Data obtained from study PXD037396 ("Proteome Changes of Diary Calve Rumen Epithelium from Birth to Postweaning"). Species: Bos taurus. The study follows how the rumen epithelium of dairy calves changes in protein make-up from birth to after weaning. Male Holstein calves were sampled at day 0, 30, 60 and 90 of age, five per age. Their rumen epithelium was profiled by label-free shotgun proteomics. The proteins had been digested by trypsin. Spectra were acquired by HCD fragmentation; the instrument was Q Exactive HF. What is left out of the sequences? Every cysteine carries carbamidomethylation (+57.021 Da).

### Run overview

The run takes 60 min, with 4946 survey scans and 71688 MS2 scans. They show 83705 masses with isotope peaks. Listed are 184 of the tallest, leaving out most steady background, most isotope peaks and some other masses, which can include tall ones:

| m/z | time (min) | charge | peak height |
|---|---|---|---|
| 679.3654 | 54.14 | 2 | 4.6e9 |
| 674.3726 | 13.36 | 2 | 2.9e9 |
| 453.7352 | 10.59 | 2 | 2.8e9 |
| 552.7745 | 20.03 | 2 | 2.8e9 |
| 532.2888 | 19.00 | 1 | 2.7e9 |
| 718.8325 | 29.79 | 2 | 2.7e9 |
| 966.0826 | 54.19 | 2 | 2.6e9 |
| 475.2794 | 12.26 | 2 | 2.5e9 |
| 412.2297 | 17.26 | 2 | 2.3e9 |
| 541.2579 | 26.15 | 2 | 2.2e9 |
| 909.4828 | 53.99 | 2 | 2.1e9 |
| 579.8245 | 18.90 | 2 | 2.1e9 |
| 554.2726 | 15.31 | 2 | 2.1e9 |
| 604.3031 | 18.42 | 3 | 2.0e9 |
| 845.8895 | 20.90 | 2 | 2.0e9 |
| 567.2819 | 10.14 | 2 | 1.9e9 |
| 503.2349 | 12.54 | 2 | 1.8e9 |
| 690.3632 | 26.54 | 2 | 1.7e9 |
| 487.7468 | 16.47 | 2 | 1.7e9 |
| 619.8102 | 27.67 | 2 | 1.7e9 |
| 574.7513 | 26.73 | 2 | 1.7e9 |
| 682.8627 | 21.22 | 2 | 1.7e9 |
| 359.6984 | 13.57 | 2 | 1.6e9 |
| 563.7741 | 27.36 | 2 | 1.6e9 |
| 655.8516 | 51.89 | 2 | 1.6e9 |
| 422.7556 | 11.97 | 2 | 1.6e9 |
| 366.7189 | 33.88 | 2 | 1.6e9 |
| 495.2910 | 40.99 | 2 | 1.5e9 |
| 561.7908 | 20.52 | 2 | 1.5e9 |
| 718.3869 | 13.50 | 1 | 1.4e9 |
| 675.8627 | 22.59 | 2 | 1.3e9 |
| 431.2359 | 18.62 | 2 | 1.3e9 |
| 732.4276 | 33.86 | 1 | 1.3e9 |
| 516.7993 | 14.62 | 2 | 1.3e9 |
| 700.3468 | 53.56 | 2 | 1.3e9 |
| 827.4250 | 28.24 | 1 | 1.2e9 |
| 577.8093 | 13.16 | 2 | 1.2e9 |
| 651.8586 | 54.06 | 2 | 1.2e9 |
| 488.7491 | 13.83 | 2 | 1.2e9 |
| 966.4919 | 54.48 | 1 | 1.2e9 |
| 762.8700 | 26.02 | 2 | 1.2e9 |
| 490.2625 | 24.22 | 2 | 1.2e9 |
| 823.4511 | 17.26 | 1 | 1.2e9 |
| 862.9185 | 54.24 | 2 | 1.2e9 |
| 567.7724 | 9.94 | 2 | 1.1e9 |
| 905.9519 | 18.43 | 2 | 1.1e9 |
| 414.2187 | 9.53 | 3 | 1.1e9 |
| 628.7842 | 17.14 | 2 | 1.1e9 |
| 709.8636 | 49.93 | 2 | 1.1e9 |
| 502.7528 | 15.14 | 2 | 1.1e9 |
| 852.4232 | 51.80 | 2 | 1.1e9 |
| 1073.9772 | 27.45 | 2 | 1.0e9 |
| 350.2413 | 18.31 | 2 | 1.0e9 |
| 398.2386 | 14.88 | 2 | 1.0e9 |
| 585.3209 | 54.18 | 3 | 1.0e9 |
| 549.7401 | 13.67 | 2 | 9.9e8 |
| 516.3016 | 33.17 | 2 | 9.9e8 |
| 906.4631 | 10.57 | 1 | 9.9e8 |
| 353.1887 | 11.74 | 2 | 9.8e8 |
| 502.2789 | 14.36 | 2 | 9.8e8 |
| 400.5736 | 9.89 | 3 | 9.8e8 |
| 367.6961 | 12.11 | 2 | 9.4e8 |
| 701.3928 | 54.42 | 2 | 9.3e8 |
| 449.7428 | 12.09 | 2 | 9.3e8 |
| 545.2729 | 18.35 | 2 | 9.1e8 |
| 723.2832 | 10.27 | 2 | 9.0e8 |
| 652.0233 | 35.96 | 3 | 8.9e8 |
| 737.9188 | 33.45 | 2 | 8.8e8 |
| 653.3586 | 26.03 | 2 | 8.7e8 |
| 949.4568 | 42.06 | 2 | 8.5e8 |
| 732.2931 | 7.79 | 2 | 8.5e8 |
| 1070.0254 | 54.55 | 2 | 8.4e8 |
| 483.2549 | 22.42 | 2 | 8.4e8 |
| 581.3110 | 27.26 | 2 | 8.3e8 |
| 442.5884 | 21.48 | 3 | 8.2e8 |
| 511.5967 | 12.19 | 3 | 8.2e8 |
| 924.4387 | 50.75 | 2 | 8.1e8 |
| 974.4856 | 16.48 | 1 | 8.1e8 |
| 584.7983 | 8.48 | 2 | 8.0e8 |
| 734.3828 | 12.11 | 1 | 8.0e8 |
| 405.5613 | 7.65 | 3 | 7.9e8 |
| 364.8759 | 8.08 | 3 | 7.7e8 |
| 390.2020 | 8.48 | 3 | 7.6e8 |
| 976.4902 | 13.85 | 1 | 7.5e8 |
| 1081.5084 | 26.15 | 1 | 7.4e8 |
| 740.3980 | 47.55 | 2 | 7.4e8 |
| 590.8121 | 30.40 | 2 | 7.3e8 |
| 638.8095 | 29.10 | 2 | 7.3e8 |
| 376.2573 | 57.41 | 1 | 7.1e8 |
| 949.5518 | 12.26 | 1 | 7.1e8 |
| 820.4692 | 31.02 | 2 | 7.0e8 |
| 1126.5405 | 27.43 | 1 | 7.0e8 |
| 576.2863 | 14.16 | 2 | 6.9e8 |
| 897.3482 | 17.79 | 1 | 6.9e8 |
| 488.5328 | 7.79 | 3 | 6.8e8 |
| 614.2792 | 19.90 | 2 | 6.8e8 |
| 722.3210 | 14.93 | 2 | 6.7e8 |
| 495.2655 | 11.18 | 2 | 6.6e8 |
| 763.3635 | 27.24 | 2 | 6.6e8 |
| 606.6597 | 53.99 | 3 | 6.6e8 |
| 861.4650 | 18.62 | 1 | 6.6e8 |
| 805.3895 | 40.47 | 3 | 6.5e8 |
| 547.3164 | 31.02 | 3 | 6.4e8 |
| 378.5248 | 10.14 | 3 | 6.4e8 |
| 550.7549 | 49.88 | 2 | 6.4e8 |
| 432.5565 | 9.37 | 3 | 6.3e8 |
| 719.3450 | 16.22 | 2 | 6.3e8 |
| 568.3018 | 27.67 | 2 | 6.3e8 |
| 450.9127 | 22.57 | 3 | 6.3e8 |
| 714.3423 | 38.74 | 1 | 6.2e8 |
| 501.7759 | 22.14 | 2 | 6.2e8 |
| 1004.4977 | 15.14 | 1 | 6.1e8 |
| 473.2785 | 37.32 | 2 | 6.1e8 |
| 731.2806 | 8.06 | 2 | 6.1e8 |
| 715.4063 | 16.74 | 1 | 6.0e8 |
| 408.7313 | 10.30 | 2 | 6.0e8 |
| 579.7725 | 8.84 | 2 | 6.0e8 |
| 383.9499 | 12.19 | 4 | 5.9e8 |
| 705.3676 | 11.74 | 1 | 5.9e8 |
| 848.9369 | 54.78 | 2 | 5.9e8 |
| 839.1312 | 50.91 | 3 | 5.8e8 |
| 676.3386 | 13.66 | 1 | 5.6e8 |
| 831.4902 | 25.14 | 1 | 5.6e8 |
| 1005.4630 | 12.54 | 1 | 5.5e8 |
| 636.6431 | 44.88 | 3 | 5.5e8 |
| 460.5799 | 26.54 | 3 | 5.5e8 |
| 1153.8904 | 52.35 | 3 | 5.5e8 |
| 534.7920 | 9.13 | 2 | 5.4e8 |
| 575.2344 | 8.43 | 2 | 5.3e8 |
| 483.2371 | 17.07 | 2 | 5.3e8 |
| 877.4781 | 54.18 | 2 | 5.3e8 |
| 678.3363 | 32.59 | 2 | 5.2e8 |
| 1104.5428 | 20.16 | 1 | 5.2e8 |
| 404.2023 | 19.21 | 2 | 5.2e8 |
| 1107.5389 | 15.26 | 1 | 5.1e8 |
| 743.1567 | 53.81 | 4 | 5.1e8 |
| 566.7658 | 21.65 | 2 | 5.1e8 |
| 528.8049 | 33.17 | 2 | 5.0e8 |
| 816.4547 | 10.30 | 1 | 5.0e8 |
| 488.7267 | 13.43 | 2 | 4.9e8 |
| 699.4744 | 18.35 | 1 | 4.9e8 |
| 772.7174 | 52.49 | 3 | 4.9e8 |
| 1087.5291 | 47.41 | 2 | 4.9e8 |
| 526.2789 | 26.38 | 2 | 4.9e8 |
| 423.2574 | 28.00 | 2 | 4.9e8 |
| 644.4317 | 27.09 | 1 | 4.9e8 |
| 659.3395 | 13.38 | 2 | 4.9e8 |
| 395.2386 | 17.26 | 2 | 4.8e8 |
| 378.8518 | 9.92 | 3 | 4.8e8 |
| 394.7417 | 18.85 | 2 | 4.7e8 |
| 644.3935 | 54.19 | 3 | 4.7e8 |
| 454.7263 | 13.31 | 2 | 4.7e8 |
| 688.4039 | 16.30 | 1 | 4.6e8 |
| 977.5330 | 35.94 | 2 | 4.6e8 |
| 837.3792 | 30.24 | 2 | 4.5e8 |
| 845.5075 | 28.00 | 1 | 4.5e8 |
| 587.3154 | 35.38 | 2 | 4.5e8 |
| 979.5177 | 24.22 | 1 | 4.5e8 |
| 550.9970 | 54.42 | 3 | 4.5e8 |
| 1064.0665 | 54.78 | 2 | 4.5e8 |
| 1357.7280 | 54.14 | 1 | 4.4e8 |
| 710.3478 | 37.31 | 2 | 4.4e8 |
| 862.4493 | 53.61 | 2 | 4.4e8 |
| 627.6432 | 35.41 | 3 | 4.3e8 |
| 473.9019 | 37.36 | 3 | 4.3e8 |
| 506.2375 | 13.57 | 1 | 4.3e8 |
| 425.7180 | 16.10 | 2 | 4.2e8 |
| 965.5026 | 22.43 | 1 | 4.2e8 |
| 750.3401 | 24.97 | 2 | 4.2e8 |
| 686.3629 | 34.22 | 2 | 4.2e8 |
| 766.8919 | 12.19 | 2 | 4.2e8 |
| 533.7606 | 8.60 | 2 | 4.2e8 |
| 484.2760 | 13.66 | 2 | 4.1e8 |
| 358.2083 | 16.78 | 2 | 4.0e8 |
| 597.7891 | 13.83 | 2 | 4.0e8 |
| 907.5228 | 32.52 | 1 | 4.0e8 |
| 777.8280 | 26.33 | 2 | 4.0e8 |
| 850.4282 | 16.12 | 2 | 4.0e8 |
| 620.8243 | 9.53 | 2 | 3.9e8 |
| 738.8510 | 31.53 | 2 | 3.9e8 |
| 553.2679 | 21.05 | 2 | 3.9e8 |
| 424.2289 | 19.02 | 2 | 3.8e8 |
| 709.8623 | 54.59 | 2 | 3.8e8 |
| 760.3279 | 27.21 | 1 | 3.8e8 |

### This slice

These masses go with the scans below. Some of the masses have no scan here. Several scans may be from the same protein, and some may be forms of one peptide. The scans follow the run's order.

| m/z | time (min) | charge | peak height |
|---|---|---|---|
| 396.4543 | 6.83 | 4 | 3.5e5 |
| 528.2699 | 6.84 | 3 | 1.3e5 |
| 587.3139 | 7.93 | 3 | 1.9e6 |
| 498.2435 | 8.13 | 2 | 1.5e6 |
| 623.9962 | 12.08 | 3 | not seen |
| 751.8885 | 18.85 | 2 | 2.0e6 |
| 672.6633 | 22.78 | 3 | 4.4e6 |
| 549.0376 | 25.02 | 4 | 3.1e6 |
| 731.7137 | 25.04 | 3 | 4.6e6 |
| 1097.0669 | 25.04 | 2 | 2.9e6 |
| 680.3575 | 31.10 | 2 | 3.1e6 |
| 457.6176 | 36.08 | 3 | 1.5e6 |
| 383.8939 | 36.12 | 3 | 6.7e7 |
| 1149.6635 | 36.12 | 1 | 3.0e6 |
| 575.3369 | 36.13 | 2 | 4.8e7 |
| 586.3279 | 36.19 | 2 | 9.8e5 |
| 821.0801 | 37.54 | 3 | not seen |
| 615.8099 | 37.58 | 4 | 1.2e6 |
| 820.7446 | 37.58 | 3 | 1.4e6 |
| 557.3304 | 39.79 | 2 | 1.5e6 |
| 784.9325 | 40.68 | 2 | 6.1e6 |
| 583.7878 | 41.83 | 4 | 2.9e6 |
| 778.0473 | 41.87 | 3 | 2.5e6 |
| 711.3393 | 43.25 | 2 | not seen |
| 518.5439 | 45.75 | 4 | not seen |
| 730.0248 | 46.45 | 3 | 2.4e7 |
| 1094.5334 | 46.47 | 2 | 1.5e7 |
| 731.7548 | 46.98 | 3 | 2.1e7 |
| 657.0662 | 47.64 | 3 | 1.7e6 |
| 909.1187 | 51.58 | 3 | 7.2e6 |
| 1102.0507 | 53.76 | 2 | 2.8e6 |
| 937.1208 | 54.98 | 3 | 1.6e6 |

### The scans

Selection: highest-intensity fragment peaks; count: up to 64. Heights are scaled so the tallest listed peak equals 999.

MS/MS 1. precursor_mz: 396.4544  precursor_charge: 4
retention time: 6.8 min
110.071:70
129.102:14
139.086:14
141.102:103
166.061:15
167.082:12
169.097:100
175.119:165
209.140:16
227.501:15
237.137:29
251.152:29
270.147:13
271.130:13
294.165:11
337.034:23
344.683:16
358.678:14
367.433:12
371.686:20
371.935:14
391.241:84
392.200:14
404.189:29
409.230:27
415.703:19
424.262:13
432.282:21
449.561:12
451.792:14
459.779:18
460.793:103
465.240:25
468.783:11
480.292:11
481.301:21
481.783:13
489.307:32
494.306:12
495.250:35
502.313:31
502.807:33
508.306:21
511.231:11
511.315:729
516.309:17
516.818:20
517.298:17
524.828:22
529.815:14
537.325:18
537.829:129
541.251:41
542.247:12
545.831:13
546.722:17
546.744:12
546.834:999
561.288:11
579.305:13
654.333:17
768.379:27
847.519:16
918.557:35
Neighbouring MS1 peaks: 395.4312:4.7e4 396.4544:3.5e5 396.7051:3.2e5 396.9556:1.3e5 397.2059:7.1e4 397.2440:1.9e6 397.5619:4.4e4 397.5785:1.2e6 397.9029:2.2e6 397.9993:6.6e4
Peak assignments:
| m/z | ion |
|---|---|
| 175.119 | y(1) |
| 404.189 | y(3) |
| 541.251 | y(4) |
| 271.130 | y(4)^2+ |
| 654.333 | y(5) |
| 768.379 | y(6) |
| 449.561 | y(11)^3+ |
| 495.250 | y(12)^3+ |
| 371.686 | y(12)^4+ |
| 237.137 | b(2) |
| 465.240 | b(8)^2+ |
| 209.140 | a(2) |
| 392.200 | p-17^4+ |
| 110.071 | imm(H) |
| 371.935 | y(12)^4+ isotope |
Match: VHRPSTHNLHNDR, fairly high

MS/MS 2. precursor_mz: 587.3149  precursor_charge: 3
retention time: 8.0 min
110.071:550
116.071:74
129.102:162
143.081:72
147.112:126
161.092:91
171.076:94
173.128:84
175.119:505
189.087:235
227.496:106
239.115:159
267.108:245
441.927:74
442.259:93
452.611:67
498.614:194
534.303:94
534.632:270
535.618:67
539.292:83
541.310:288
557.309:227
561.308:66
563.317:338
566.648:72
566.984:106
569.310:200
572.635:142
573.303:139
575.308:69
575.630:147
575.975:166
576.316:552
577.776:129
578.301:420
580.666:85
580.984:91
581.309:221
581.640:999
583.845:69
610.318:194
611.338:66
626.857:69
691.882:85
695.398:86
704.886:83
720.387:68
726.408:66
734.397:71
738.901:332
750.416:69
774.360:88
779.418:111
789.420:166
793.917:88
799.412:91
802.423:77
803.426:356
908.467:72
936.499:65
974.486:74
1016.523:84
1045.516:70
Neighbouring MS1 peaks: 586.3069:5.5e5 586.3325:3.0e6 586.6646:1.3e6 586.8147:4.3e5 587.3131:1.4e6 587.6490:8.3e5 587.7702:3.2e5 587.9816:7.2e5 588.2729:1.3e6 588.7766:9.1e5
Peak assignments:
| m/z | ion |
|---|---|
| 175.119 | y(1) |
| 541.310 | y(5) |
| 569.310 | y(11)^2+ |
| 498.614 | y(14)^3+ |
| 267.108 | b(2) |
| 610.318 | b(11)^2+ |
| 738.901 | y(14)-17^2+ |
| 803.426 | y(15)-17^2+ |
| 1045.516 | b(10)-18 |
| 239.115 | a(2) |
| 581.309 | p-18^3+ |
| 581.640 | p-17^3+ |
| 110.071 | imm(H) |
Match: HESLRPAGQSRPPTAR, fairly high

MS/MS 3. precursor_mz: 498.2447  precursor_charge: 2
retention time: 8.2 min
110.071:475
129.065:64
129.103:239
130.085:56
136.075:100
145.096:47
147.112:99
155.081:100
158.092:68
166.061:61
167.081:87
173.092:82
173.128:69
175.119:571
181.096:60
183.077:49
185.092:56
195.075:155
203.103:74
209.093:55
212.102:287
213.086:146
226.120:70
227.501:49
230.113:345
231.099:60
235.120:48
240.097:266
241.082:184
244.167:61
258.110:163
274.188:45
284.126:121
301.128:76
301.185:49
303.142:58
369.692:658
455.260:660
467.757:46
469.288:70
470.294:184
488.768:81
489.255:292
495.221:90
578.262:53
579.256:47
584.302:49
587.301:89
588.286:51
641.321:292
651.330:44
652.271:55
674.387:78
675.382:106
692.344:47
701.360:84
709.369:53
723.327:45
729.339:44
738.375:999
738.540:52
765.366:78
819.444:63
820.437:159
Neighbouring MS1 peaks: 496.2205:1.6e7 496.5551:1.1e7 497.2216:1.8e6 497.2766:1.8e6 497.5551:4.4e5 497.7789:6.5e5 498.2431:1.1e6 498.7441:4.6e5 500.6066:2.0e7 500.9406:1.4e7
Peak assignments:
| m/z | ion |
|---|---|
| 147.112 | y(1) |
| 244.167 | y(2) |
| 301.185 | y(3) |
| 455.260 | y(5) |
| 584.302 | y(6) |
| 641.321 | y(7) |
| 738.375 | y(8) |
| 369.692 | y(8)^2+ |
| 258.110 | b(2) |
| 129.103 | y(1)-18 |
| 130.085 | y(1)-17 |
| 240.097 | b(2)-18 |
| 241.082 | b(2)-17 |
| 230.113 | a(2) |
| 155.081 | int PG |
| 212.102 | int PGG |
| 495.221 | int PGEPGG |
Match: QEPGEPGGPK, high

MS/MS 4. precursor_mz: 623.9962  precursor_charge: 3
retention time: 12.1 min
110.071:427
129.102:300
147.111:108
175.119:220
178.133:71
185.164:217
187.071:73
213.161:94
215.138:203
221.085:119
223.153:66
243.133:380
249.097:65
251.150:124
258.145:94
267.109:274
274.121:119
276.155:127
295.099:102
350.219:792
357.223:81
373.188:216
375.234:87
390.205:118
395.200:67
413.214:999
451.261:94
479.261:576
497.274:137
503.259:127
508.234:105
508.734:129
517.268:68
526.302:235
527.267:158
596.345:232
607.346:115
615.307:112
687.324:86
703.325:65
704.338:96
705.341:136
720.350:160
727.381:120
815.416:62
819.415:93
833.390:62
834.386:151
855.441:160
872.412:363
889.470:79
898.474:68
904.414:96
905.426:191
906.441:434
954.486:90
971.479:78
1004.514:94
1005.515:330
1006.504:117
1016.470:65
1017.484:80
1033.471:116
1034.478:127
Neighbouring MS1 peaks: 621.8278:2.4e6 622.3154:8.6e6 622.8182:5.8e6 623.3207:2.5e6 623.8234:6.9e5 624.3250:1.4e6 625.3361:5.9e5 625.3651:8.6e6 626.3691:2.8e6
Peak assignments:
| m/z | ion |
|---|---|
| 175.119 | y(1) |
| 390.205 | y(4) |
| 527.267 | y(5) |
| 727.381 | y(7) |
| 855.441 | y(8) |
| 815.416 | b(7) |
| 373.188 | y(4)-17 |
| 110.071 | imm(H) |
Match: KLQESTQTVQSLHGSAR, fairly high

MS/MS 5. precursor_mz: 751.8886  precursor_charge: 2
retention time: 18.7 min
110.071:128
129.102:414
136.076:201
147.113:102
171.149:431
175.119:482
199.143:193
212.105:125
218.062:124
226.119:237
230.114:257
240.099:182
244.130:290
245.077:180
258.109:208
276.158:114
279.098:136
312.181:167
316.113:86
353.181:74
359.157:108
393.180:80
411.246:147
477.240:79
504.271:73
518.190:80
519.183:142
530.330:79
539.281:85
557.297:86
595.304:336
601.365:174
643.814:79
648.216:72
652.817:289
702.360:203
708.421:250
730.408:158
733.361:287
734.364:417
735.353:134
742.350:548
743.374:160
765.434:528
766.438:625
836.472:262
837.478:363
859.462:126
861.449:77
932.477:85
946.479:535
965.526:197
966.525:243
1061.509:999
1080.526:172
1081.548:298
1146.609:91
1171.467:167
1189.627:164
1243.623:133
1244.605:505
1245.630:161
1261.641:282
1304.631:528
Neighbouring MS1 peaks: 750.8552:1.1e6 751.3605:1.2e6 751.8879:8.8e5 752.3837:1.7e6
Peak assignments:
| m/z | ion |
|---|---|
| 175.119 | y(1) |
| 530.330 | y(4) |
| 601.365 | y(5) |
| 730.408 | y(6) |
| 859.462 | y(7) |
| 946.479 | y(8) |
| 1061.509 | y(9) |
| 595.304 | y(10)^2+ |
| 1304.631 | y(11) |
| 652.817 | y(11)^2+ |
| 702.360 | y(12)^2+ |
| 199.143 | b(2) |
| 557.297 | b(5) |
| 643.814 | y(11)-18^2+ |
| 539.281 | b(5)-18 |
| 171.149 | a(2) |
| 743.374 | p-17^2+ |
| 359.157 | int DKD |
Match: VVDKDSEEAEIIR, high

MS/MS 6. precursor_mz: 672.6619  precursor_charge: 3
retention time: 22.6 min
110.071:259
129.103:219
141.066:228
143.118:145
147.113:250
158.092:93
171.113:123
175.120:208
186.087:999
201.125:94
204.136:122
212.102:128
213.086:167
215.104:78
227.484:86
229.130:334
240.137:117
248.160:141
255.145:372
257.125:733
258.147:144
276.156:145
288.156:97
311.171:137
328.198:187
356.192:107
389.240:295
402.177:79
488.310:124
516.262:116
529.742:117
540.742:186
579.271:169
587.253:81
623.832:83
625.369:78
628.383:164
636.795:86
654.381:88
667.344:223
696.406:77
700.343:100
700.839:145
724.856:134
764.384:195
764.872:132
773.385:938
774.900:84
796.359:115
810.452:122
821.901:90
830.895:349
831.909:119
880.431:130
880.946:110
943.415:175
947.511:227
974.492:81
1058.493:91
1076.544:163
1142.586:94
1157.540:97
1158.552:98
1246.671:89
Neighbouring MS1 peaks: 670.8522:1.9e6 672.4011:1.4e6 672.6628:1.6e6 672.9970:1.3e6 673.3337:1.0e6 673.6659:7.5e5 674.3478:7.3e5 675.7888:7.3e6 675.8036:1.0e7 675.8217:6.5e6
Peak assignments:
| m/z | ion |
|---|---|
| 147.113 | y(1) |
| 276.156 | y(2) |
| 389.240 | y(3) |
| 488.310 | y(4) |
| 625.369 | y(5) |
| 696.406 | y(6) |
| 810.452 | y(7) |
| 947.511 | y(8) |
| 1076.544 | y(9) |
| 1246.671 | y(11) |
| 623.832 | y(11)^2+ |
| 667.344 | y(12)^2+ |
| 724.856 | y(13)^2+ |
| 773.385 | y(14)^2+ |
| 830.895 | y(15)^2+ |
| 880.431 | y(16)^2+ |
| 186.087 | b(3) |
| 257.125 | b(4) |
| 356.192 | b(5) |
| 129.103 | y(1)-18 |
| 258.147 | y(2)-18 |
| 764.384 | y(14)-18^2+ |
| 764.872 | y(14)-17^2+ |
| 821.901 | y(15)-18^2+ |
| 158.092 | a(3) |
| 229.130 | a(4) |
| 328.198 | a(5) |
| 143.118 | int AV-28 |
| 171.113 | int AV |
| 213.086 | int DP |
| 215.104 | int VD |
| 110.071 | imm(H) |
Match: GGAAVDPDSGLEHNAHVLEK, high

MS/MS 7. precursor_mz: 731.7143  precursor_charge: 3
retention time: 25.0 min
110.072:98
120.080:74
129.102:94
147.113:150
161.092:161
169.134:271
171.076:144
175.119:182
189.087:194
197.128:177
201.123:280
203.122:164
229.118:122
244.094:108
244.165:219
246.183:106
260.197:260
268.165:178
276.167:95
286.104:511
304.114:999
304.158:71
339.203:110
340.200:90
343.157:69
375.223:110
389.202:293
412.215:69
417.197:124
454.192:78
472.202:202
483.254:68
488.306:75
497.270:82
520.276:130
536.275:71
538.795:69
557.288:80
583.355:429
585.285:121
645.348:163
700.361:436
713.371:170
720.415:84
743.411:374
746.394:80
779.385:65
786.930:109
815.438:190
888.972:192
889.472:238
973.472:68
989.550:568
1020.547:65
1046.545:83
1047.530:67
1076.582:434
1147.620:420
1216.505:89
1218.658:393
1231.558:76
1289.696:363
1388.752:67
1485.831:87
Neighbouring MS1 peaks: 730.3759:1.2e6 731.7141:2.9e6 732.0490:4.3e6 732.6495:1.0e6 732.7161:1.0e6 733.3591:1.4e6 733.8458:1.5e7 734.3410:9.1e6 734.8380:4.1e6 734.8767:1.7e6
Peak assignments:
| m/z | ion |
|---|---|
| 147.113 | y(1) |
| 244.165 | y(2) |
| 583.355 | y(5) |
| 720.415 | y(6) |
| 989.550 | y(9) |
| 1076.582 | y(10) |
| 538.795 | y(10)^2+ |
| 1147.620 | y(11) |
| 1218.658 | y(12) |
| 1289.696 | y(13) |
| 645.348 | y(13)^2+ |
| 1388.752 | y(14) |
| 743.411 | y(15)^2+ |
| 786.930 | y(16)^2+ |
| 815.438 | y(17)^2+ |
| 888.972 | y(18)^2+ |
| 1046.545 | y(21)^2+ |
| 189.087 | b(2) |
| 304.114 | b(3) |
| 417.197 | b(4) |
| 129.102 | y(1)-18 |
| 171.076 | b(2)-18 |
| 286.104 | b(3)-18 |
| 161.092 | a(2) |
| 389.202 | a(4) |
| 169.134 | int PV-28 |
| 197.128 | int PV |
| 201.123 | int DI-28 |
| 229.118 | int DI |
| 268.165 | int PVA |
| 339.203 | int PVAA |
| 340.200 | int PNK |
| 497.270 | int PVAAAS |
| 110.072 | imm(H) |
| 120.080 | imm(F) |
| 889.472 | y(18)^2+ isotope |
Match: TSDIFGSPVAAASPTAHPNKPK, high

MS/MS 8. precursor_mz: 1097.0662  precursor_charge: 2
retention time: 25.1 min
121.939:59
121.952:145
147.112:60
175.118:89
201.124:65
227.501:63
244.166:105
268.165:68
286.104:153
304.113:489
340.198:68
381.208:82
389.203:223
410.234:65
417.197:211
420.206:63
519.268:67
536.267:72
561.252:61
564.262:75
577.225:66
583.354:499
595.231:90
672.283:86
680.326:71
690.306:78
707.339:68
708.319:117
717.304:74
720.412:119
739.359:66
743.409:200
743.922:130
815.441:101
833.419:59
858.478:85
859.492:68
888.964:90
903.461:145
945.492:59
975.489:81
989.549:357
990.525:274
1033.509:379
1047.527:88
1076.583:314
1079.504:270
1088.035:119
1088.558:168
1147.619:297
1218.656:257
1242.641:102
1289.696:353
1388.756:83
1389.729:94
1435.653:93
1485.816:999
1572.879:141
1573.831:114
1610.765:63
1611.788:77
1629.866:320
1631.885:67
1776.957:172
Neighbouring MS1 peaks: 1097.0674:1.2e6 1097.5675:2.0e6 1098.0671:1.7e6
Same neutral mass as scan 7, in a different charge state and at about the same time. The peaks in common include that scan's y(10), y(11), y(12), y(13), y(14), y(15)^2+, y(17)^2+ and y(18)^2+.
Peak assignments:
| m/z | ion |
|---|---|
| 147.112 | y(1) |
| 244.166 | y(2) |
| 583.354 | y(5) |
| 720.412 | y(6) |
| 989.549 | y(9) |
| 1076.583 | y(10) |
| 1147.619 | y(11) |
| 1218.656 | y(12) |
| 1289.696 | y(13) |
| 1388.756 | y(14) |
| 1485.816 | y(15) |
| 743.409 | y(15)^2+ |
| 1629.866 | y(17) |
| 815.441 | y(17)^2+ |
| 888.964 | y(18)^2+ |
| 304.113 | b(3) |
| 417.197 | b(4) |
| 564.262 | b(5) |
| 708.319 | b(7) |
| 1610.765 | b(17) |
| 286.104 | b(3)-18 |
| 690.306 | b(7)-18 |
| 389.203 | a(4) |
| 536.267 | a(5) |
| 680.326 | a(7) |
| 1088.558 | p-17^2+ |
| 268.165 | int PVA |
| 340.198 | int PNK |
Match: TSDIFGSPVAAASPTAHPNKPK, high

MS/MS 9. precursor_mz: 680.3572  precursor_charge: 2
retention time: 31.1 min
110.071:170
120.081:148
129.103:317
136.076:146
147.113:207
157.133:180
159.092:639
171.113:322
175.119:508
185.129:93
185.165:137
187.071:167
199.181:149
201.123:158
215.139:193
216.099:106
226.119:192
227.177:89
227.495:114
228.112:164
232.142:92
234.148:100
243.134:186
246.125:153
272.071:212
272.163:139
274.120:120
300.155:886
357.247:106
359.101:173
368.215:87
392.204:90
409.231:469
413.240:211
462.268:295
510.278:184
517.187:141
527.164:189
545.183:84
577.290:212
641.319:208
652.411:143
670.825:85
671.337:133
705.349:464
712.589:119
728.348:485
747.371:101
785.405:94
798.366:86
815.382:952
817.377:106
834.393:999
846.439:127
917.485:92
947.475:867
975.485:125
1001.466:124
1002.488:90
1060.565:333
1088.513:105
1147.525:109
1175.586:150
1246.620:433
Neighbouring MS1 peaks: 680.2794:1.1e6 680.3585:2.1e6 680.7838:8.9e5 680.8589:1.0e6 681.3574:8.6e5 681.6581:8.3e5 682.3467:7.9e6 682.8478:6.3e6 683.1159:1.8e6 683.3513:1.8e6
Peak assignments:
| m/z | ion |
|---|---|
| 175.119 | y(1) |
| 462.268 | y(4) |
| 577.290 | y(5) |
| 705.349 | y(6) |
| 834.393 | y(7) |
| 947.475 | y(8) |
| 1060.565 | y(9) |
| 1246.620 | y(11) |
| 171.113 | b(2) |
| 300.155 | b(3) |
| 413.240 | b(4) |
| 817.377 | y(7)-17 |
| 272.163 | a(3) |
Match: IGELLEQDSVTR, high

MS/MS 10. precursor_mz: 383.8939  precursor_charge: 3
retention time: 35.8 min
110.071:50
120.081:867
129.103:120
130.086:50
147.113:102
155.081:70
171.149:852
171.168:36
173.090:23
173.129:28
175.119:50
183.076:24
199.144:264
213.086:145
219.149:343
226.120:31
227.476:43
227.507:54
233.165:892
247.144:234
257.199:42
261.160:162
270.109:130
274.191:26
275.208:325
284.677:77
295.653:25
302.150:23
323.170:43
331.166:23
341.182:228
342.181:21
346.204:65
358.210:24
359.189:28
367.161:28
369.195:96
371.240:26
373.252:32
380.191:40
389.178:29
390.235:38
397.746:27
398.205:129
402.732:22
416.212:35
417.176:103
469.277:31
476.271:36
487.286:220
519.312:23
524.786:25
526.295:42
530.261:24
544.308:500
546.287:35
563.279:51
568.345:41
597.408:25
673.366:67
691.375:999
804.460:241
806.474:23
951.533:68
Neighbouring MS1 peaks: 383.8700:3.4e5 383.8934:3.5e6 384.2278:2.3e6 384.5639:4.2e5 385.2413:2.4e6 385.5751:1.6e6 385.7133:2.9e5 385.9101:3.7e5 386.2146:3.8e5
Peak assignments:
| m/z | ion |
|---|---|
| 147.113 | y(1) |
| 275.208 | y(2) |
| 390.235 | y(3) |
| 487.286 | y(4) |
| 544.308 | y(5) |
| 691.375 | y(6) |
| 804.460 | y(7) |
| 402.732 | y(7)^2+ |
| 951.533 | y(8) |
| 476.271 | y(8)^2+ |
| 199.144 | b(2) |
| 129.103 | y(1)-18 |
| 130.086 | y(1)-17 |
| 257.199 | y(2)-18 |
| 469.277 | y(4)-18 |
| 526.295 | y(5)-18 |
| 673.366 | y(6)-18 |
| 171.149 | a(2) |
| 155.081 | int GP |
| 213.086 | int PD |
| 219.149 | int VF-28 |
| 233.165 | int FI-28 |
| 247.144 | int VF |
| 261.160 | int FI |
| 270.109 | int GPD |
| 302.150 | int FGP |
| 341.182 | int PDK |
| 398.205 | int GPDK |
| 417.176 | int FGPD |
| 120.081 | imm(F) |
Match: VVFIFGPDKK, high

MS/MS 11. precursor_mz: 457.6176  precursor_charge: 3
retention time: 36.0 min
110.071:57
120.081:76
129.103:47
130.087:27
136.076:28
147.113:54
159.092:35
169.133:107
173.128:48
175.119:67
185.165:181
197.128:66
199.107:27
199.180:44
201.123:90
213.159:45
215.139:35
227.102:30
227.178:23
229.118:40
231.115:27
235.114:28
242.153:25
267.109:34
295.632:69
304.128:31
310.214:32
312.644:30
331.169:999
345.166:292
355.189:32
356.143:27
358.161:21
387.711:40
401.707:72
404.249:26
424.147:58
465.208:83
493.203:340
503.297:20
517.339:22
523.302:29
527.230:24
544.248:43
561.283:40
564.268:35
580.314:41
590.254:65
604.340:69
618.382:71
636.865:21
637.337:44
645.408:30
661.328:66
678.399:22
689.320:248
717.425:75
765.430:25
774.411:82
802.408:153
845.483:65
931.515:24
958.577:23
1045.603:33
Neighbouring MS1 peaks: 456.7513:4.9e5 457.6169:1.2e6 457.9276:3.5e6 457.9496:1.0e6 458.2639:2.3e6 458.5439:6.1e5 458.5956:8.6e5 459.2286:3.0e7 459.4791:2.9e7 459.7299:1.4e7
Peak assignments:
| m/z | ion |
|---|---|
| 175.119 | y(1) |
| 503.297 | y(4) |
| 604.340 | y(5) |
| 717.425 | y(6) |
| 845.483 | y(7) |
| 958.577 | y(8) |
| 1045.603 | y(9) |
| 523.302 | y(9)^2+ |
| 213.159 | b(2) |
| 185.165 | a(2) |
Match: VIISLQLTAEKR, fairly high

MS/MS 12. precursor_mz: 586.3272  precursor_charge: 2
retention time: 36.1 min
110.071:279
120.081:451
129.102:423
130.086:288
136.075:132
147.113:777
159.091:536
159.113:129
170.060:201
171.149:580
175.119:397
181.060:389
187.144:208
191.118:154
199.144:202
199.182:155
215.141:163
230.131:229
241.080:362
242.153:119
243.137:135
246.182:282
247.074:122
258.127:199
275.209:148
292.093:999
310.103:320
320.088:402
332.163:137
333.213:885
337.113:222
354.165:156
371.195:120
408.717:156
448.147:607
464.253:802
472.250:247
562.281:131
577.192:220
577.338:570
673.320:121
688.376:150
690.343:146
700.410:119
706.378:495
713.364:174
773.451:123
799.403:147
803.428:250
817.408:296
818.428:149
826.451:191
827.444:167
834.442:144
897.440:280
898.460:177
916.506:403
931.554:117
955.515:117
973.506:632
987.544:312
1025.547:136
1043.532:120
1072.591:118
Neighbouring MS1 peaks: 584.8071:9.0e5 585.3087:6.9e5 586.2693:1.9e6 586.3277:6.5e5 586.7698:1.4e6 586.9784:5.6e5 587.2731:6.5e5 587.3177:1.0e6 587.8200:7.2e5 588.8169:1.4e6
Compared with scan 10, this peptide measures about 21.98 Da heavier. Recurring here: that scan's b(2), y(1) and y(2). Shifted by that mass: scan 10's y(6) to 713.364, y(7) to 826.451, y(8) to 973.506.
Peak assignments:
| m/z | ion |
|---|---|
| 147.113 | y(1) |
| 275.209 | y(2) |
| 713.364 | y(6) |
| 826.451 | y(7) |
| 973.506 | y(8) |
| 1072.591 | y(9) |
| 199.144 | b(2) |
| 897.440 | b(8) |
| 1025.547 | b(9) |
| 129.102 | y(1)-18 |
| 130.086 | y(1)-17 |
| 955.515 | y(8)-18 |
| 171.149 | a(2) |
| 292.093 | int GPD[Cation:Na] |
| 120.081 | imm(F) |
Match: VVFIFGPDKK and a sodium ion in place of a proton (+21.982 Da), position not fixed by the fragments, fairly high

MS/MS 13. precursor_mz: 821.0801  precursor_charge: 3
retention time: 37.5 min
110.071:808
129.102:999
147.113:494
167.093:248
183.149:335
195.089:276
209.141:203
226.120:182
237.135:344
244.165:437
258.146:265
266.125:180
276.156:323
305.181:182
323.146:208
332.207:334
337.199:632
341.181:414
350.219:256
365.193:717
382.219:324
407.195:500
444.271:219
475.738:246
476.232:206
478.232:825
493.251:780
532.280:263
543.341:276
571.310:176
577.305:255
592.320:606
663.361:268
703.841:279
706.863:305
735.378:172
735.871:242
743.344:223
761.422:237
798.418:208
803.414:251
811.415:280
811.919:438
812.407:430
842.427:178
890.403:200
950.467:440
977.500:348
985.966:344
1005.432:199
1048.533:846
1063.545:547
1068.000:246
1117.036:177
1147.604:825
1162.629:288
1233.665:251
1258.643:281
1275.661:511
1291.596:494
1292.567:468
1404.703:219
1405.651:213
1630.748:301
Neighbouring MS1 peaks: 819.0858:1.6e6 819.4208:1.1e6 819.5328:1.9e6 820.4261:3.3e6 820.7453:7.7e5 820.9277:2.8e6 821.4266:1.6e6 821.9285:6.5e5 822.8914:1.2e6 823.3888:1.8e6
Peak assignments:
| m/z | ion |
|---|---|
| 147.113 | y(1) |
| 244.165 | y(2) |
| 890.403 | y(6) |
| 1005.432 | y(7) |
| 1292.567 | y(10) |
| 1405.651 | y(11) |
| 1630.748 | y(13) |
| 985.966 | y(16)^2+ |
| 1117.036 | y(18)^2+ |
| 129.102 | y(1)-18 |
| 950.467 | b(16)-17^2+ |
| 110.071 | imm(H) |
Match: KVVYPDKPQLGMVDCWYHPK isolated at M+1, fairly high

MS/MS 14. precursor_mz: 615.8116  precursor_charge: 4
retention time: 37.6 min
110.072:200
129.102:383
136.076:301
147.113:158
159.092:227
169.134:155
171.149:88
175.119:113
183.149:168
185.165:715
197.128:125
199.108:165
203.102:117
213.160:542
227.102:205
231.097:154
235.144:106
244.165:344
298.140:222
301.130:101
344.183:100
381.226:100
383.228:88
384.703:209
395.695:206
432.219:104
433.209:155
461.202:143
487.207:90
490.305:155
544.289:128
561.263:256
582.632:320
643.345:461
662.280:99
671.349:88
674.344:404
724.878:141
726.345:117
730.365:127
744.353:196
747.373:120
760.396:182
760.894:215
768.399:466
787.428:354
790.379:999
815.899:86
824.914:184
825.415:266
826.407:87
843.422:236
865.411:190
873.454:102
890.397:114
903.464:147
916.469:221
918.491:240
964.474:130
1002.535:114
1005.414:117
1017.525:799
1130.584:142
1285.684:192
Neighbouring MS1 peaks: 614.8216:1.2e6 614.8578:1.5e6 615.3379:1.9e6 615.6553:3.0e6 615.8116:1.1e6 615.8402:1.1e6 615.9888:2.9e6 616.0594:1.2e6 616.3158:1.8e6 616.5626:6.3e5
Peak assignments:
| m/z | ion |
|---|---|
| 147.113 | y(1) |
| 244.165 | y(2) |
| 381.226 | y(3) |
| 544.289 | y(4) |
| 730.365 | y(5) |
| 890.397 | y(6) |
| 1005.414 | y(7) |
| 490.305 | b(4) |
| 129.102 | y(1)-18 |
| 110.072 | imm(H) |
| 136.076 | imm(Y) |
| 159.092 | imm(W) |
Match: KVVYPDKPQLGMVDCWYHPK, fairly high
Further peaks fit a co-eluting peptide: VLTELLEQER/2 at m/z 615.34, with y(1) 175.119, b(2) 213.160, y(3) 432.219, y(4) 561.263, y(5) 674.344, y(6) 787.428, y(7) 916.469, y(8) 1017.525

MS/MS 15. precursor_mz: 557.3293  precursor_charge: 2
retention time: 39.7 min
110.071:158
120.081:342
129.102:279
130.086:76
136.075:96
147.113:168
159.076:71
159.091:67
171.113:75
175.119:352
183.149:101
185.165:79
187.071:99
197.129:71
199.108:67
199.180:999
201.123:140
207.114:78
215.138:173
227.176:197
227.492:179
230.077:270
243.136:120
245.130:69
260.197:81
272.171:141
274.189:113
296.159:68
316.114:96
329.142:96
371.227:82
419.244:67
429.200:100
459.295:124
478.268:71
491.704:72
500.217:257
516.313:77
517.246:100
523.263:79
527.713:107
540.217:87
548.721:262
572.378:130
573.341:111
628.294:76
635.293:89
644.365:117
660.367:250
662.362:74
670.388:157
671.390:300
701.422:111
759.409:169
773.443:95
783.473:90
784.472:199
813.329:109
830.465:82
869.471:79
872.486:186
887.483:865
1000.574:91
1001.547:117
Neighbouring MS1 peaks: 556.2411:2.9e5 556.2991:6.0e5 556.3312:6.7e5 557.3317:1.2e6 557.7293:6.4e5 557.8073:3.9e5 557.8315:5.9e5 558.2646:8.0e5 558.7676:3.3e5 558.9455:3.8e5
Peak assignments:
| m/z | ion |
|---|---|
| 147.113 | y(1) |
| 260.197 | y(2) |
| 459.295 | y(4) |
| 572.378 | y(5) |
| 701.422 | y(6) |
| 830.465 | y(7) |
| 887.483 | y(8) |
| 1000.574 | y(9) |
| 227.176 | b(2) |
| 129.102 | y(1)-18 |
| 130.086 | y(1)-17 |
| 371.227 | y(3)-17 |
| 869.471 | y(8)-18 |
| 199.180 | a(2) |
| 316.114 | int GEE |
| 429.200 | int IGEE |
Match: LIGEELAQLK, high

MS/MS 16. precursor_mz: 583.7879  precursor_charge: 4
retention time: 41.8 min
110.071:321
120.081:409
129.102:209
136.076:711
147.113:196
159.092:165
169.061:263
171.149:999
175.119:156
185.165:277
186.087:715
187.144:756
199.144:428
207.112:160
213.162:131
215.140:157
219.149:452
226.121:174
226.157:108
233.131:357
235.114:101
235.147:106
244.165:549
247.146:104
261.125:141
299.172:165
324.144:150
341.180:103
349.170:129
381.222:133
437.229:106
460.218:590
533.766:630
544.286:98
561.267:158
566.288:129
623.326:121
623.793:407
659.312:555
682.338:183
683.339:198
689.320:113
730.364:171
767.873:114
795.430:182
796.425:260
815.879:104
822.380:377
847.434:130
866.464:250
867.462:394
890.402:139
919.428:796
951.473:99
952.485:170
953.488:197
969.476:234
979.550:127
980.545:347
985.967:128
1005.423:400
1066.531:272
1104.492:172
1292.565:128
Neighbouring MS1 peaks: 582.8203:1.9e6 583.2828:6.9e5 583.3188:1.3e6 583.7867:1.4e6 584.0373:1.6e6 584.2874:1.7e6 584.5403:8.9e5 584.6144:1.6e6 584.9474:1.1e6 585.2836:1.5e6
Compared with scan 14, the neutral mass is about 128.09 Da lighter. Shared peaks include scan 14's y(1), y(2), y(3), y(4), y(5), y(6) and y(7).
Peak assignments:
| m/z | ion |
|---|---|
| 147.113 | y(1) |
| 244.165 | y(2) |
| 381.222 | y(3) |
| 544.286 | y(4) |
| 730.364 | y(5) |
| 890.402 | y(6) |
| 1005.423 | y(7) |
| 1104.492 | y(8) |
| 1292.565 | y(10) |
| 815.879 | y(13)^2+ |
| 985.967 | y(16)^2+ |
| 199.144 | b(2) |
| 129.102 | y(1)-18 |
| 226.157 | y(2)-18 |
| 171.149 | a(2) |
| 299.172 | int QLG |
| 341.180 | int PDK |
| 110.071 | imm(H) |
| 136.076 | imm(Y) |
| 159.092 | imm(W) |
Match: VVYPDKPQLGMVDCWYHPK, high

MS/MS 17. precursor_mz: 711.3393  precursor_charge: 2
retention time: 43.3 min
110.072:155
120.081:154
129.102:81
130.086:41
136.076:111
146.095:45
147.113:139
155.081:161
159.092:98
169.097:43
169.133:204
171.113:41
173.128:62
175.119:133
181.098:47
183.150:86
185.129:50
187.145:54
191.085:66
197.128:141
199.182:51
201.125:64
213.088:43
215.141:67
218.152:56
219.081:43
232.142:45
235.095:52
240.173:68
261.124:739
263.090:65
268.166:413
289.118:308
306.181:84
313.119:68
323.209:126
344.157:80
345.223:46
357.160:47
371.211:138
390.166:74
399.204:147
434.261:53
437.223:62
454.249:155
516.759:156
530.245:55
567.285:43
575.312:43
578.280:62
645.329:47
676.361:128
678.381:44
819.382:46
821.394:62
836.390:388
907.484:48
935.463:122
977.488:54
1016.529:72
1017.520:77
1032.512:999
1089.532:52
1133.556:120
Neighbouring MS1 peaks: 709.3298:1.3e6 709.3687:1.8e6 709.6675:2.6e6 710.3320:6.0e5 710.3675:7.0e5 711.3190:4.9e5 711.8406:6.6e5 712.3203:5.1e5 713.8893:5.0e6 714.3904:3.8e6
Peak assignments:
| m/z | ion |
|---|---|
| 175.119 | y(1) |
| 232.142 | y(2) |
| 345.223 | y(3) |
| 575.312 | y(5) |
| 676.361 | y(6) |
| 836.390 | y(7) |
| 935.463 | y(8) |
| 1032.512 | y(9) |
| 516.759 | y(9)^2+ |
| 1133.556 | y(10) |
| 567.285 | y(10)^2+ |
| 289.118 | b(2) |
| 390.166 | b(3) |
| 261.124 | a(2) |
| 169.133 | int PV-28 |
| 171.113 | int LG |
| 197.128 | int PV |
| 357.160 | int PVC |
| 120.081 | imm(F) |
Match: [Delta:H(2)C(2)]-DFTPVCTTELGR, medium

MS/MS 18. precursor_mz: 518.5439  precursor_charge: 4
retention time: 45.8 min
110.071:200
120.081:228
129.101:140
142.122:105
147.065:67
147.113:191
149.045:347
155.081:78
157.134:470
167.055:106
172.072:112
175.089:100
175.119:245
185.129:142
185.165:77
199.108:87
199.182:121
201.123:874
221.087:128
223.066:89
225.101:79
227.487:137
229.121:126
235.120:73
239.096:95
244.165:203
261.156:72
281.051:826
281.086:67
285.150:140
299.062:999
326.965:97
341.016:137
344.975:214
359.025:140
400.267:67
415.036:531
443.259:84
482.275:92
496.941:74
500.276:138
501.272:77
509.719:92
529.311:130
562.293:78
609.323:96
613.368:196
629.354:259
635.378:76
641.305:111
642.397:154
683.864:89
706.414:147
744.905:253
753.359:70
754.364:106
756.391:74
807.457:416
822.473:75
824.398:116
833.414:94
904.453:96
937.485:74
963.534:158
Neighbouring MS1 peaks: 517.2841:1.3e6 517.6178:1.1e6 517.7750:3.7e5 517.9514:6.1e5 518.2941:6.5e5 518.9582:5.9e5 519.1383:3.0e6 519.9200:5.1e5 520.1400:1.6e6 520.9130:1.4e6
Peak assignments:
| m/z | ion |
|---|---|
| 175.119 | y(1) |
| 400.267 | y(3) |
| 529.311 | y(4) |
| 642.397 | y(5) |
| 963.534 | y(8) |
| 482.275 | y(8)^2+ |
| 744.905 | y(12)^2+ |
| 496.941 | y(12)^3+ |
| 629.354 | y(16)^3+ |
| 185.129 | b(2) |
| 157.134 | a(2) |
| 110.071 | imm(H) |
| 120.081 | imm(F) |
Match: ALGNLLHFLQPSHIEKPR isolated at M+1, medium or ALGN[Deamidated]LLHFLQPSHIEKPR, very low

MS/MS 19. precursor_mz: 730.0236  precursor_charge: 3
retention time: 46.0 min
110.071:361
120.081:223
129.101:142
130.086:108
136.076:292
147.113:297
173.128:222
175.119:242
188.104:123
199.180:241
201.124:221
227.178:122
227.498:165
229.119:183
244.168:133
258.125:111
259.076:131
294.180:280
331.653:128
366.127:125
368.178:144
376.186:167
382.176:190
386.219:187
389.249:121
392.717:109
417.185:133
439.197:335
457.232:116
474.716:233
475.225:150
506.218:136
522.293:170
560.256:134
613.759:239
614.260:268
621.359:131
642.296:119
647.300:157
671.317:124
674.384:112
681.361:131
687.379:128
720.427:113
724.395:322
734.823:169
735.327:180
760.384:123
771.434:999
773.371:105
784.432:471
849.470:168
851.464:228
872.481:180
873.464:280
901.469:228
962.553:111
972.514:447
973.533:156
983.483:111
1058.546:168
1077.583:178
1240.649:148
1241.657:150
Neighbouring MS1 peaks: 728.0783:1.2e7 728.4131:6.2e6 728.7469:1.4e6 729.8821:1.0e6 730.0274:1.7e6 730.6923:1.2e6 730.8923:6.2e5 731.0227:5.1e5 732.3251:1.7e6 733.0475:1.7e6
Peak assignments:
| m/z | ion |
|---|---|
| 147.113 | y(1) |
| 294.180 | y(2) |
| 522.293 | y(4) |
| 621.359 | y(5) |
| 720.427 | y(6) |
| 849.470 | y(7) |
| 962.553 | y(8) |
| 1077.583 | y(9) |
| 1240.649 | y(10) |
| 382.176 | b(7)^2+ |
| 439.197 | b(8)^2+ |
| 474.716 | b(9)^2+ |
| 613.759 | b(11)^2+ |
| 734.823 | b(13)^2+ |
| 129.101 | y(1)-18 |
| 130.086 | y(1)-17 |
| 773.371 | y(13)-17^2+ |
| 188.104 | a(2) |
| 376.186 | int DIF |
| 110.071 | imm(H) |
| 120.081 | imm(F) |
| 136.076 | imm(Y) |
| 614.260 | b(11)^2+ isotope |
| 735.327 | b(13)^2+ isotope |
| 1241.657 | y(10) isotope |
Match: NTHATTHNAYDLEVVDIFK, high

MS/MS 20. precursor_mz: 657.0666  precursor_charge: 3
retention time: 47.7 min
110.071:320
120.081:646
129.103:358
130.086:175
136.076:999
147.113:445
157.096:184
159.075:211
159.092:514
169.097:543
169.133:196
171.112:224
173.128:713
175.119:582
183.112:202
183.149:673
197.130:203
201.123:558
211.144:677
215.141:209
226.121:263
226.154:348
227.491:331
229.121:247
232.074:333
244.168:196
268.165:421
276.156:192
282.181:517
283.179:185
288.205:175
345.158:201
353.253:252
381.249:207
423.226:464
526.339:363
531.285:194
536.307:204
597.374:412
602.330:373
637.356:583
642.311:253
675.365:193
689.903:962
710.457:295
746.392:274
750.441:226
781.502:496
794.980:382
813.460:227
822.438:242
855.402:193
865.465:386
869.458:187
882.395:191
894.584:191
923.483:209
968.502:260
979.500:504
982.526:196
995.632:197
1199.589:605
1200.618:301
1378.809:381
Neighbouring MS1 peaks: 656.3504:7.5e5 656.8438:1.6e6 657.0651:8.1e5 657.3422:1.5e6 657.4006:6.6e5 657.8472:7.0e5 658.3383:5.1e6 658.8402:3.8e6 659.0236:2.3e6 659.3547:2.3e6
Peak assignments:
| m/z | ion |
|---|---|
| 147.113 | y(1) |
| 244.168 | y(2) |
| 526.339 | y(5) |
| 597.374 | y(6) |
| 710.457 | y(7) |
| 781.502 | y(8) |
| 894.584 | y(9) |
| 995.632 | y(10) |
| 1378.809 | y(14) |
| 689.903 | y(14)^2+ |
| 794.980 | y(16)^2+ |
| 211.144 | b(2) |
| 282.181 | b(3) |
| 381.249 | b(4) |
| 129.103 | y(1)-18 |
| 130.086 | y(1)-17 |
| 226.154 | y(2)-18 |
| 183.149 | a(2) |
| 226.121 | int AGP |
| 268.165 | int PAV |
| 283.179 | int GPK |
Match: LPAVPLPSAQTLALAGPKPK, high

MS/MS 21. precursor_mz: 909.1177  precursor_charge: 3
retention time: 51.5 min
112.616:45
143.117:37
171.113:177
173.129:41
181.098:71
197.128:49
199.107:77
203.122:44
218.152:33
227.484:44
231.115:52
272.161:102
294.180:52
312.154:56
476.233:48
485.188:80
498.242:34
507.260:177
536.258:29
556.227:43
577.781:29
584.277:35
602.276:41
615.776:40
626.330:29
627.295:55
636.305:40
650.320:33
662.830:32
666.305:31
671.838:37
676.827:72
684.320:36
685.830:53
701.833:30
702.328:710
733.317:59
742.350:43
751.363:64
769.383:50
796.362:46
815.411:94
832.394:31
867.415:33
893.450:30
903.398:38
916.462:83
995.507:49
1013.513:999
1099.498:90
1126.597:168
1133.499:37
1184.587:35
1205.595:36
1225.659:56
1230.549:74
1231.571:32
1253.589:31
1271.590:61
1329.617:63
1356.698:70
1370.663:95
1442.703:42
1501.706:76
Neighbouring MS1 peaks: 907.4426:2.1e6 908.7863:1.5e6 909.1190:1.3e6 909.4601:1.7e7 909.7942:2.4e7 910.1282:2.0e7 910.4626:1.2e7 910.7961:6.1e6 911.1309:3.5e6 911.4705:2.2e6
Peak assignments:
| m/z | ion |
|---|---|
| 218.152 | y(2) |
| 476.233 | y(4) |
| 702.328 | y(6) |
| 815.411 | y(7) |
| 916.462 | y(8) |
| 1013.513 | y(9) |
| 507.260 | y(9)^2+ |
| 1126.597 | y(10) |
| 1225.659 | y(11) |
| 1356.698 | y(12) |
| 171.113 | b(2) |
| 272.161 | b(3) |
| 769.383 | b(7) |
| 684.320 | y(6)-18 |
| 995.507 | y(9)-18 |
| 1253.589 | b(12)-17 |
| 627.295 | b(12)-17^2+ |
| 676.827 | b(13)-17^2+ |
| 742.350 | b(14)-17^2+ |
| 143.117 | a(2) |
| 181.098 | int TP-18 |
| 197.128 | int PV |
| 199.107 | int TP |
| 203.122 | int VM-28 |
| 231.115 | int VM |
| 312.154 | int PVD |
| 485.188 | int PEEE |
| 556.227 | int PEEEA |
| 626.330 | int PVDWK |
Match: VATPVDWKNGDSVMVLPTIPEEEAK, fairly high

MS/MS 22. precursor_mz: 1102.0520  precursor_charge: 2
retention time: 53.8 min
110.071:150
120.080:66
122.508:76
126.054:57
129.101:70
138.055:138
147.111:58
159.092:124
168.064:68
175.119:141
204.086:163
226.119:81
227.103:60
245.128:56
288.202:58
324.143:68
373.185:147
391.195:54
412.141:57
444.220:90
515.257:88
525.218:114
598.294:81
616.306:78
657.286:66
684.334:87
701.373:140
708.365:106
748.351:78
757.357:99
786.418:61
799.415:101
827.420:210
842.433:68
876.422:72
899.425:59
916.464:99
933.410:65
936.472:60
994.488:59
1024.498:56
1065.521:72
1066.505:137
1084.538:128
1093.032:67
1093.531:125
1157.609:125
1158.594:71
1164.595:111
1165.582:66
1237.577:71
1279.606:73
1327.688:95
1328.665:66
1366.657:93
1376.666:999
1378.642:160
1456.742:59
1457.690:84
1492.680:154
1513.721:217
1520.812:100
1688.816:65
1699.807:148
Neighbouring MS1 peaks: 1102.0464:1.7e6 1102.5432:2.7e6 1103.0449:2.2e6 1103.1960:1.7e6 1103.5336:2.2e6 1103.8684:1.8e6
Peak assignments:
| m/z | ion |
|---|---|
| 175.119 | y(1) |
| 288.202 | y(2) |
| 708.365 | y(6) |
| 936.472 | y(8) |
| 1065.521 | y(9) |
| 1164.595 | y(10) |
| 1279.606 | y(11) |
| 1376.666 | y(12) |
| 1513.721 | y(13) |
| 757.357 | y(13)^2+ |
| 391.195 | b(4) |
| 827.420 | b(7) |
| 1366.657 | b(12) |
| 748.351 | b(13)^2+ |
| 1699.807 | b(15) |
| 373.185 | b(4)-18 |
| 129.101 | a(2) |
| 1093.032 | p-18^2+ |
| 1093.531 | p-17^2+ |
| 324.143 | int WH |
| 110.071 | imm(H) |
| 120.080 | imm(F) |
| 159.092 | imm(W) |
Match: VGFSIWHPDVEVEGFSELR, fairly high

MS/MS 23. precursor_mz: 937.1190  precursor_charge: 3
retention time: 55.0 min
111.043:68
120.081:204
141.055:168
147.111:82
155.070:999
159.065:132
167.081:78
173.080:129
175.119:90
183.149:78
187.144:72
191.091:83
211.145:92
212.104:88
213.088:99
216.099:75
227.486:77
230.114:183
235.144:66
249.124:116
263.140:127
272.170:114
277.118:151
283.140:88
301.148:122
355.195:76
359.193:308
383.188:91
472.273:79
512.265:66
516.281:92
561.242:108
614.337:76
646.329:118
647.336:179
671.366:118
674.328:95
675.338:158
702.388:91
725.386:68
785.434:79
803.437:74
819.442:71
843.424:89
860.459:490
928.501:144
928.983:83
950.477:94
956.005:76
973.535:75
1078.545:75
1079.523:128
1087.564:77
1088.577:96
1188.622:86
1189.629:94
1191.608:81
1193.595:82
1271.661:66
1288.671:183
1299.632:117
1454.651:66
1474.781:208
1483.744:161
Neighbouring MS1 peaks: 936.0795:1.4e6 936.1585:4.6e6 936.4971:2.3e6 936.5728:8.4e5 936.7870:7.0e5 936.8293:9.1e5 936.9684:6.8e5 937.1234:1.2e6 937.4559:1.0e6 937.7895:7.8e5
Peak assignments:
| m/z | ion |
|---|---|
| 175.119 | y(1) |
| 516.281 | y(4) |
| 702.388 | y(6) |
| 803.437 | y(7) |
| 860.459 | y(8) |
| 973.535 | y(9) |
| 1087.564 | y(10) |
| 1188.622 | y(11) |
| 785.434 | y(7)-18 |
| 843.424 | y(8)-17 |
| 1193.595 | y(21)-18^2+ |
| 120.081 | imm(F) |
| 1088.577 | y(10) isotope |
| 1189.629 | y(11) isotope |
Match: MGSENLNDQLEEFLTNIGTSVQNVR isolated at M+1, low or MGSENLN[Deamidated]DQLEEFLTNIGTSVQNVR, very low or MGSEN[Deamidated]LNDQLEEFLTNIGTSVQNVR, very low or MGSENLNDQLEEFLTN[Deamidated]IGTSVQNVR, very low

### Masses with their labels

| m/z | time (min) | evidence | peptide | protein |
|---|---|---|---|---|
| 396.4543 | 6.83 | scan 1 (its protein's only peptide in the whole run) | VHRPSTHNLHNDR | KATNA1 (rests on one peptide) |
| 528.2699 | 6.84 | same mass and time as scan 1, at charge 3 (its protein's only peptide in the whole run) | VHRPSTHNLHNDR | KATNA1 (rests on one peptide) |
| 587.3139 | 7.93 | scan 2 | HESLRPAGQSRPPTAR | APPL1 |
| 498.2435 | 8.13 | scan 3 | QEPGEPGGPK | JPT2 |
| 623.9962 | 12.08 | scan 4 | KLQESTQTVQSLHGSAR | CDC42BPB |
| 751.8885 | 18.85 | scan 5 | VVDKDSEEAEIIR | PARP1 |
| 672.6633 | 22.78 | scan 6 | GGAAVDPDSGLEHNAHVLEK | PARP1 |
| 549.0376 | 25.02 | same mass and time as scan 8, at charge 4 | TSDIFGSPVAAASPTAHPNKPK | JPT2 |
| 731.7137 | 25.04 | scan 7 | TSDIFGSPVAAASPTAHPNKPK | JPT2 |
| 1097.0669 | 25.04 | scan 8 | TSDIFGSPVAAASPTAHPNKPK | JPT2 |
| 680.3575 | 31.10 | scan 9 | IGELLEQDSVTR | ADPRS |
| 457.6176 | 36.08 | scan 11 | VIISLQLTAEKR | PRDX6 |
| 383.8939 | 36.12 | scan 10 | VVFIFGPDKK | PRDX6 |
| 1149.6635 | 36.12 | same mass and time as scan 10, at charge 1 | VVFIFGPDKK | PRDX6 |
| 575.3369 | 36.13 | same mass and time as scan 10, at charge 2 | VVFIFGPDKK | PRDX6 |
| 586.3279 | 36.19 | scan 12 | VVFIFGPDKK, carrying a sodium ion in place of a proton (+21.982 Da) at an undetermined site | PRDX6 |
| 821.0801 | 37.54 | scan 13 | KVVYPDKPQLGMVDCWYHPK isolated at M+1 | PARP1 |
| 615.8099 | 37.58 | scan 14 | KVVYPDKPQLGMVDCWYHPK | PARP1 |
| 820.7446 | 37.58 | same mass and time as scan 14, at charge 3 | KVVYPDKPQLGMVDCWYHPK | PARP1 |
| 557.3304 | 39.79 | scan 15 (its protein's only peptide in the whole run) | LIGEELAQLK | ubiquitinyl hydrolase 1 (A0AAA9SGW9) (rests on one peptide) |
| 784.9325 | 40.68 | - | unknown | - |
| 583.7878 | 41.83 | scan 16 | VVYPDKPQLGMVDCWYHPK | PARP1 |
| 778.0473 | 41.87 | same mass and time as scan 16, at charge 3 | VVYPDKPQLGMVDCWYHPK | PARP1 |
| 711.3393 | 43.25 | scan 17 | [Delta:H(2)C(2)]-DFTPVCTTELGR (uncertain) | PRDX6, if the peptide is right |
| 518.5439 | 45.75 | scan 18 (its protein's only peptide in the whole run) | ALGNLLHFLQPSHIEKPR isolated at M+1 (uncertain) | HEATR6 (rests on one peptide) |
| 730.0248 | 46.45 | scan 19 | NTHATTHNAYDLEVVDIFK | PARP1 |
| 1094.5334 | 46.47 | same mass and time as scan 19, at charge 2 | NTHATTHNAYDLEVVDIFK | PARP1 |
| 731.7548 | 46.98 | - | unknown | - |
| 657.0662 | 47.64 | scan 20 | LPAVPLPSAQTLALAGPKPK | CDC42BPB |
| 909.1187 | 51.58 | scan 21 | VATPVDWKNGDSVMVLPTIPEEEAK | PRDX6 |
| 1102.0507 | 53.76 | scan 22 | VGFSIWHPDVEVEGFSELR | PARP1 |
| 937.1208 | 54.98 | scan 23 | MGSENLNDQLEEFLTNIGTSVQNVR isolated at M+1 (uncertain) | APPL1 |

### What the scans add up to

- Scans 2 and 23: 2 peptides of DCC-interacting protein 13-alpha (APPL1, A5PKI0). These scans cover residues 213-237 and 408-423 of its 708 residues.
- Scans 3, 7 and 8: 2 peptides of Jupiter microtubule associated homolog 2 (JPT2, A0A3Q1N1K0). These scans cover residues 88-109 and 131-140 of its 208 residues.
- Scans 4 and 20: 2 peptides of Serine/threonine-protein kinase MRCK beta (CDC42BPB, E1BP72). These scans cover residues 460-476 and 1006-1025 of its 1712 residues.
- Scans 5, 6, 13, 14, 16, 19 and 22: 6 peptides of Poly [ADP-ribose] polymerase 1 (PARP1, P18493). These scans cover residues 60-78, 145-164, 531-550, 805-817 and 822-840 of its 1016 residues.
- Scans 10, 11, 12 and 21: 3 peptides of Peroxiredoxin-6 (PRDX6, O77834). These scans cover residues 133-142 and 163-199 of its 224 residues. Scan 17 may belong here too.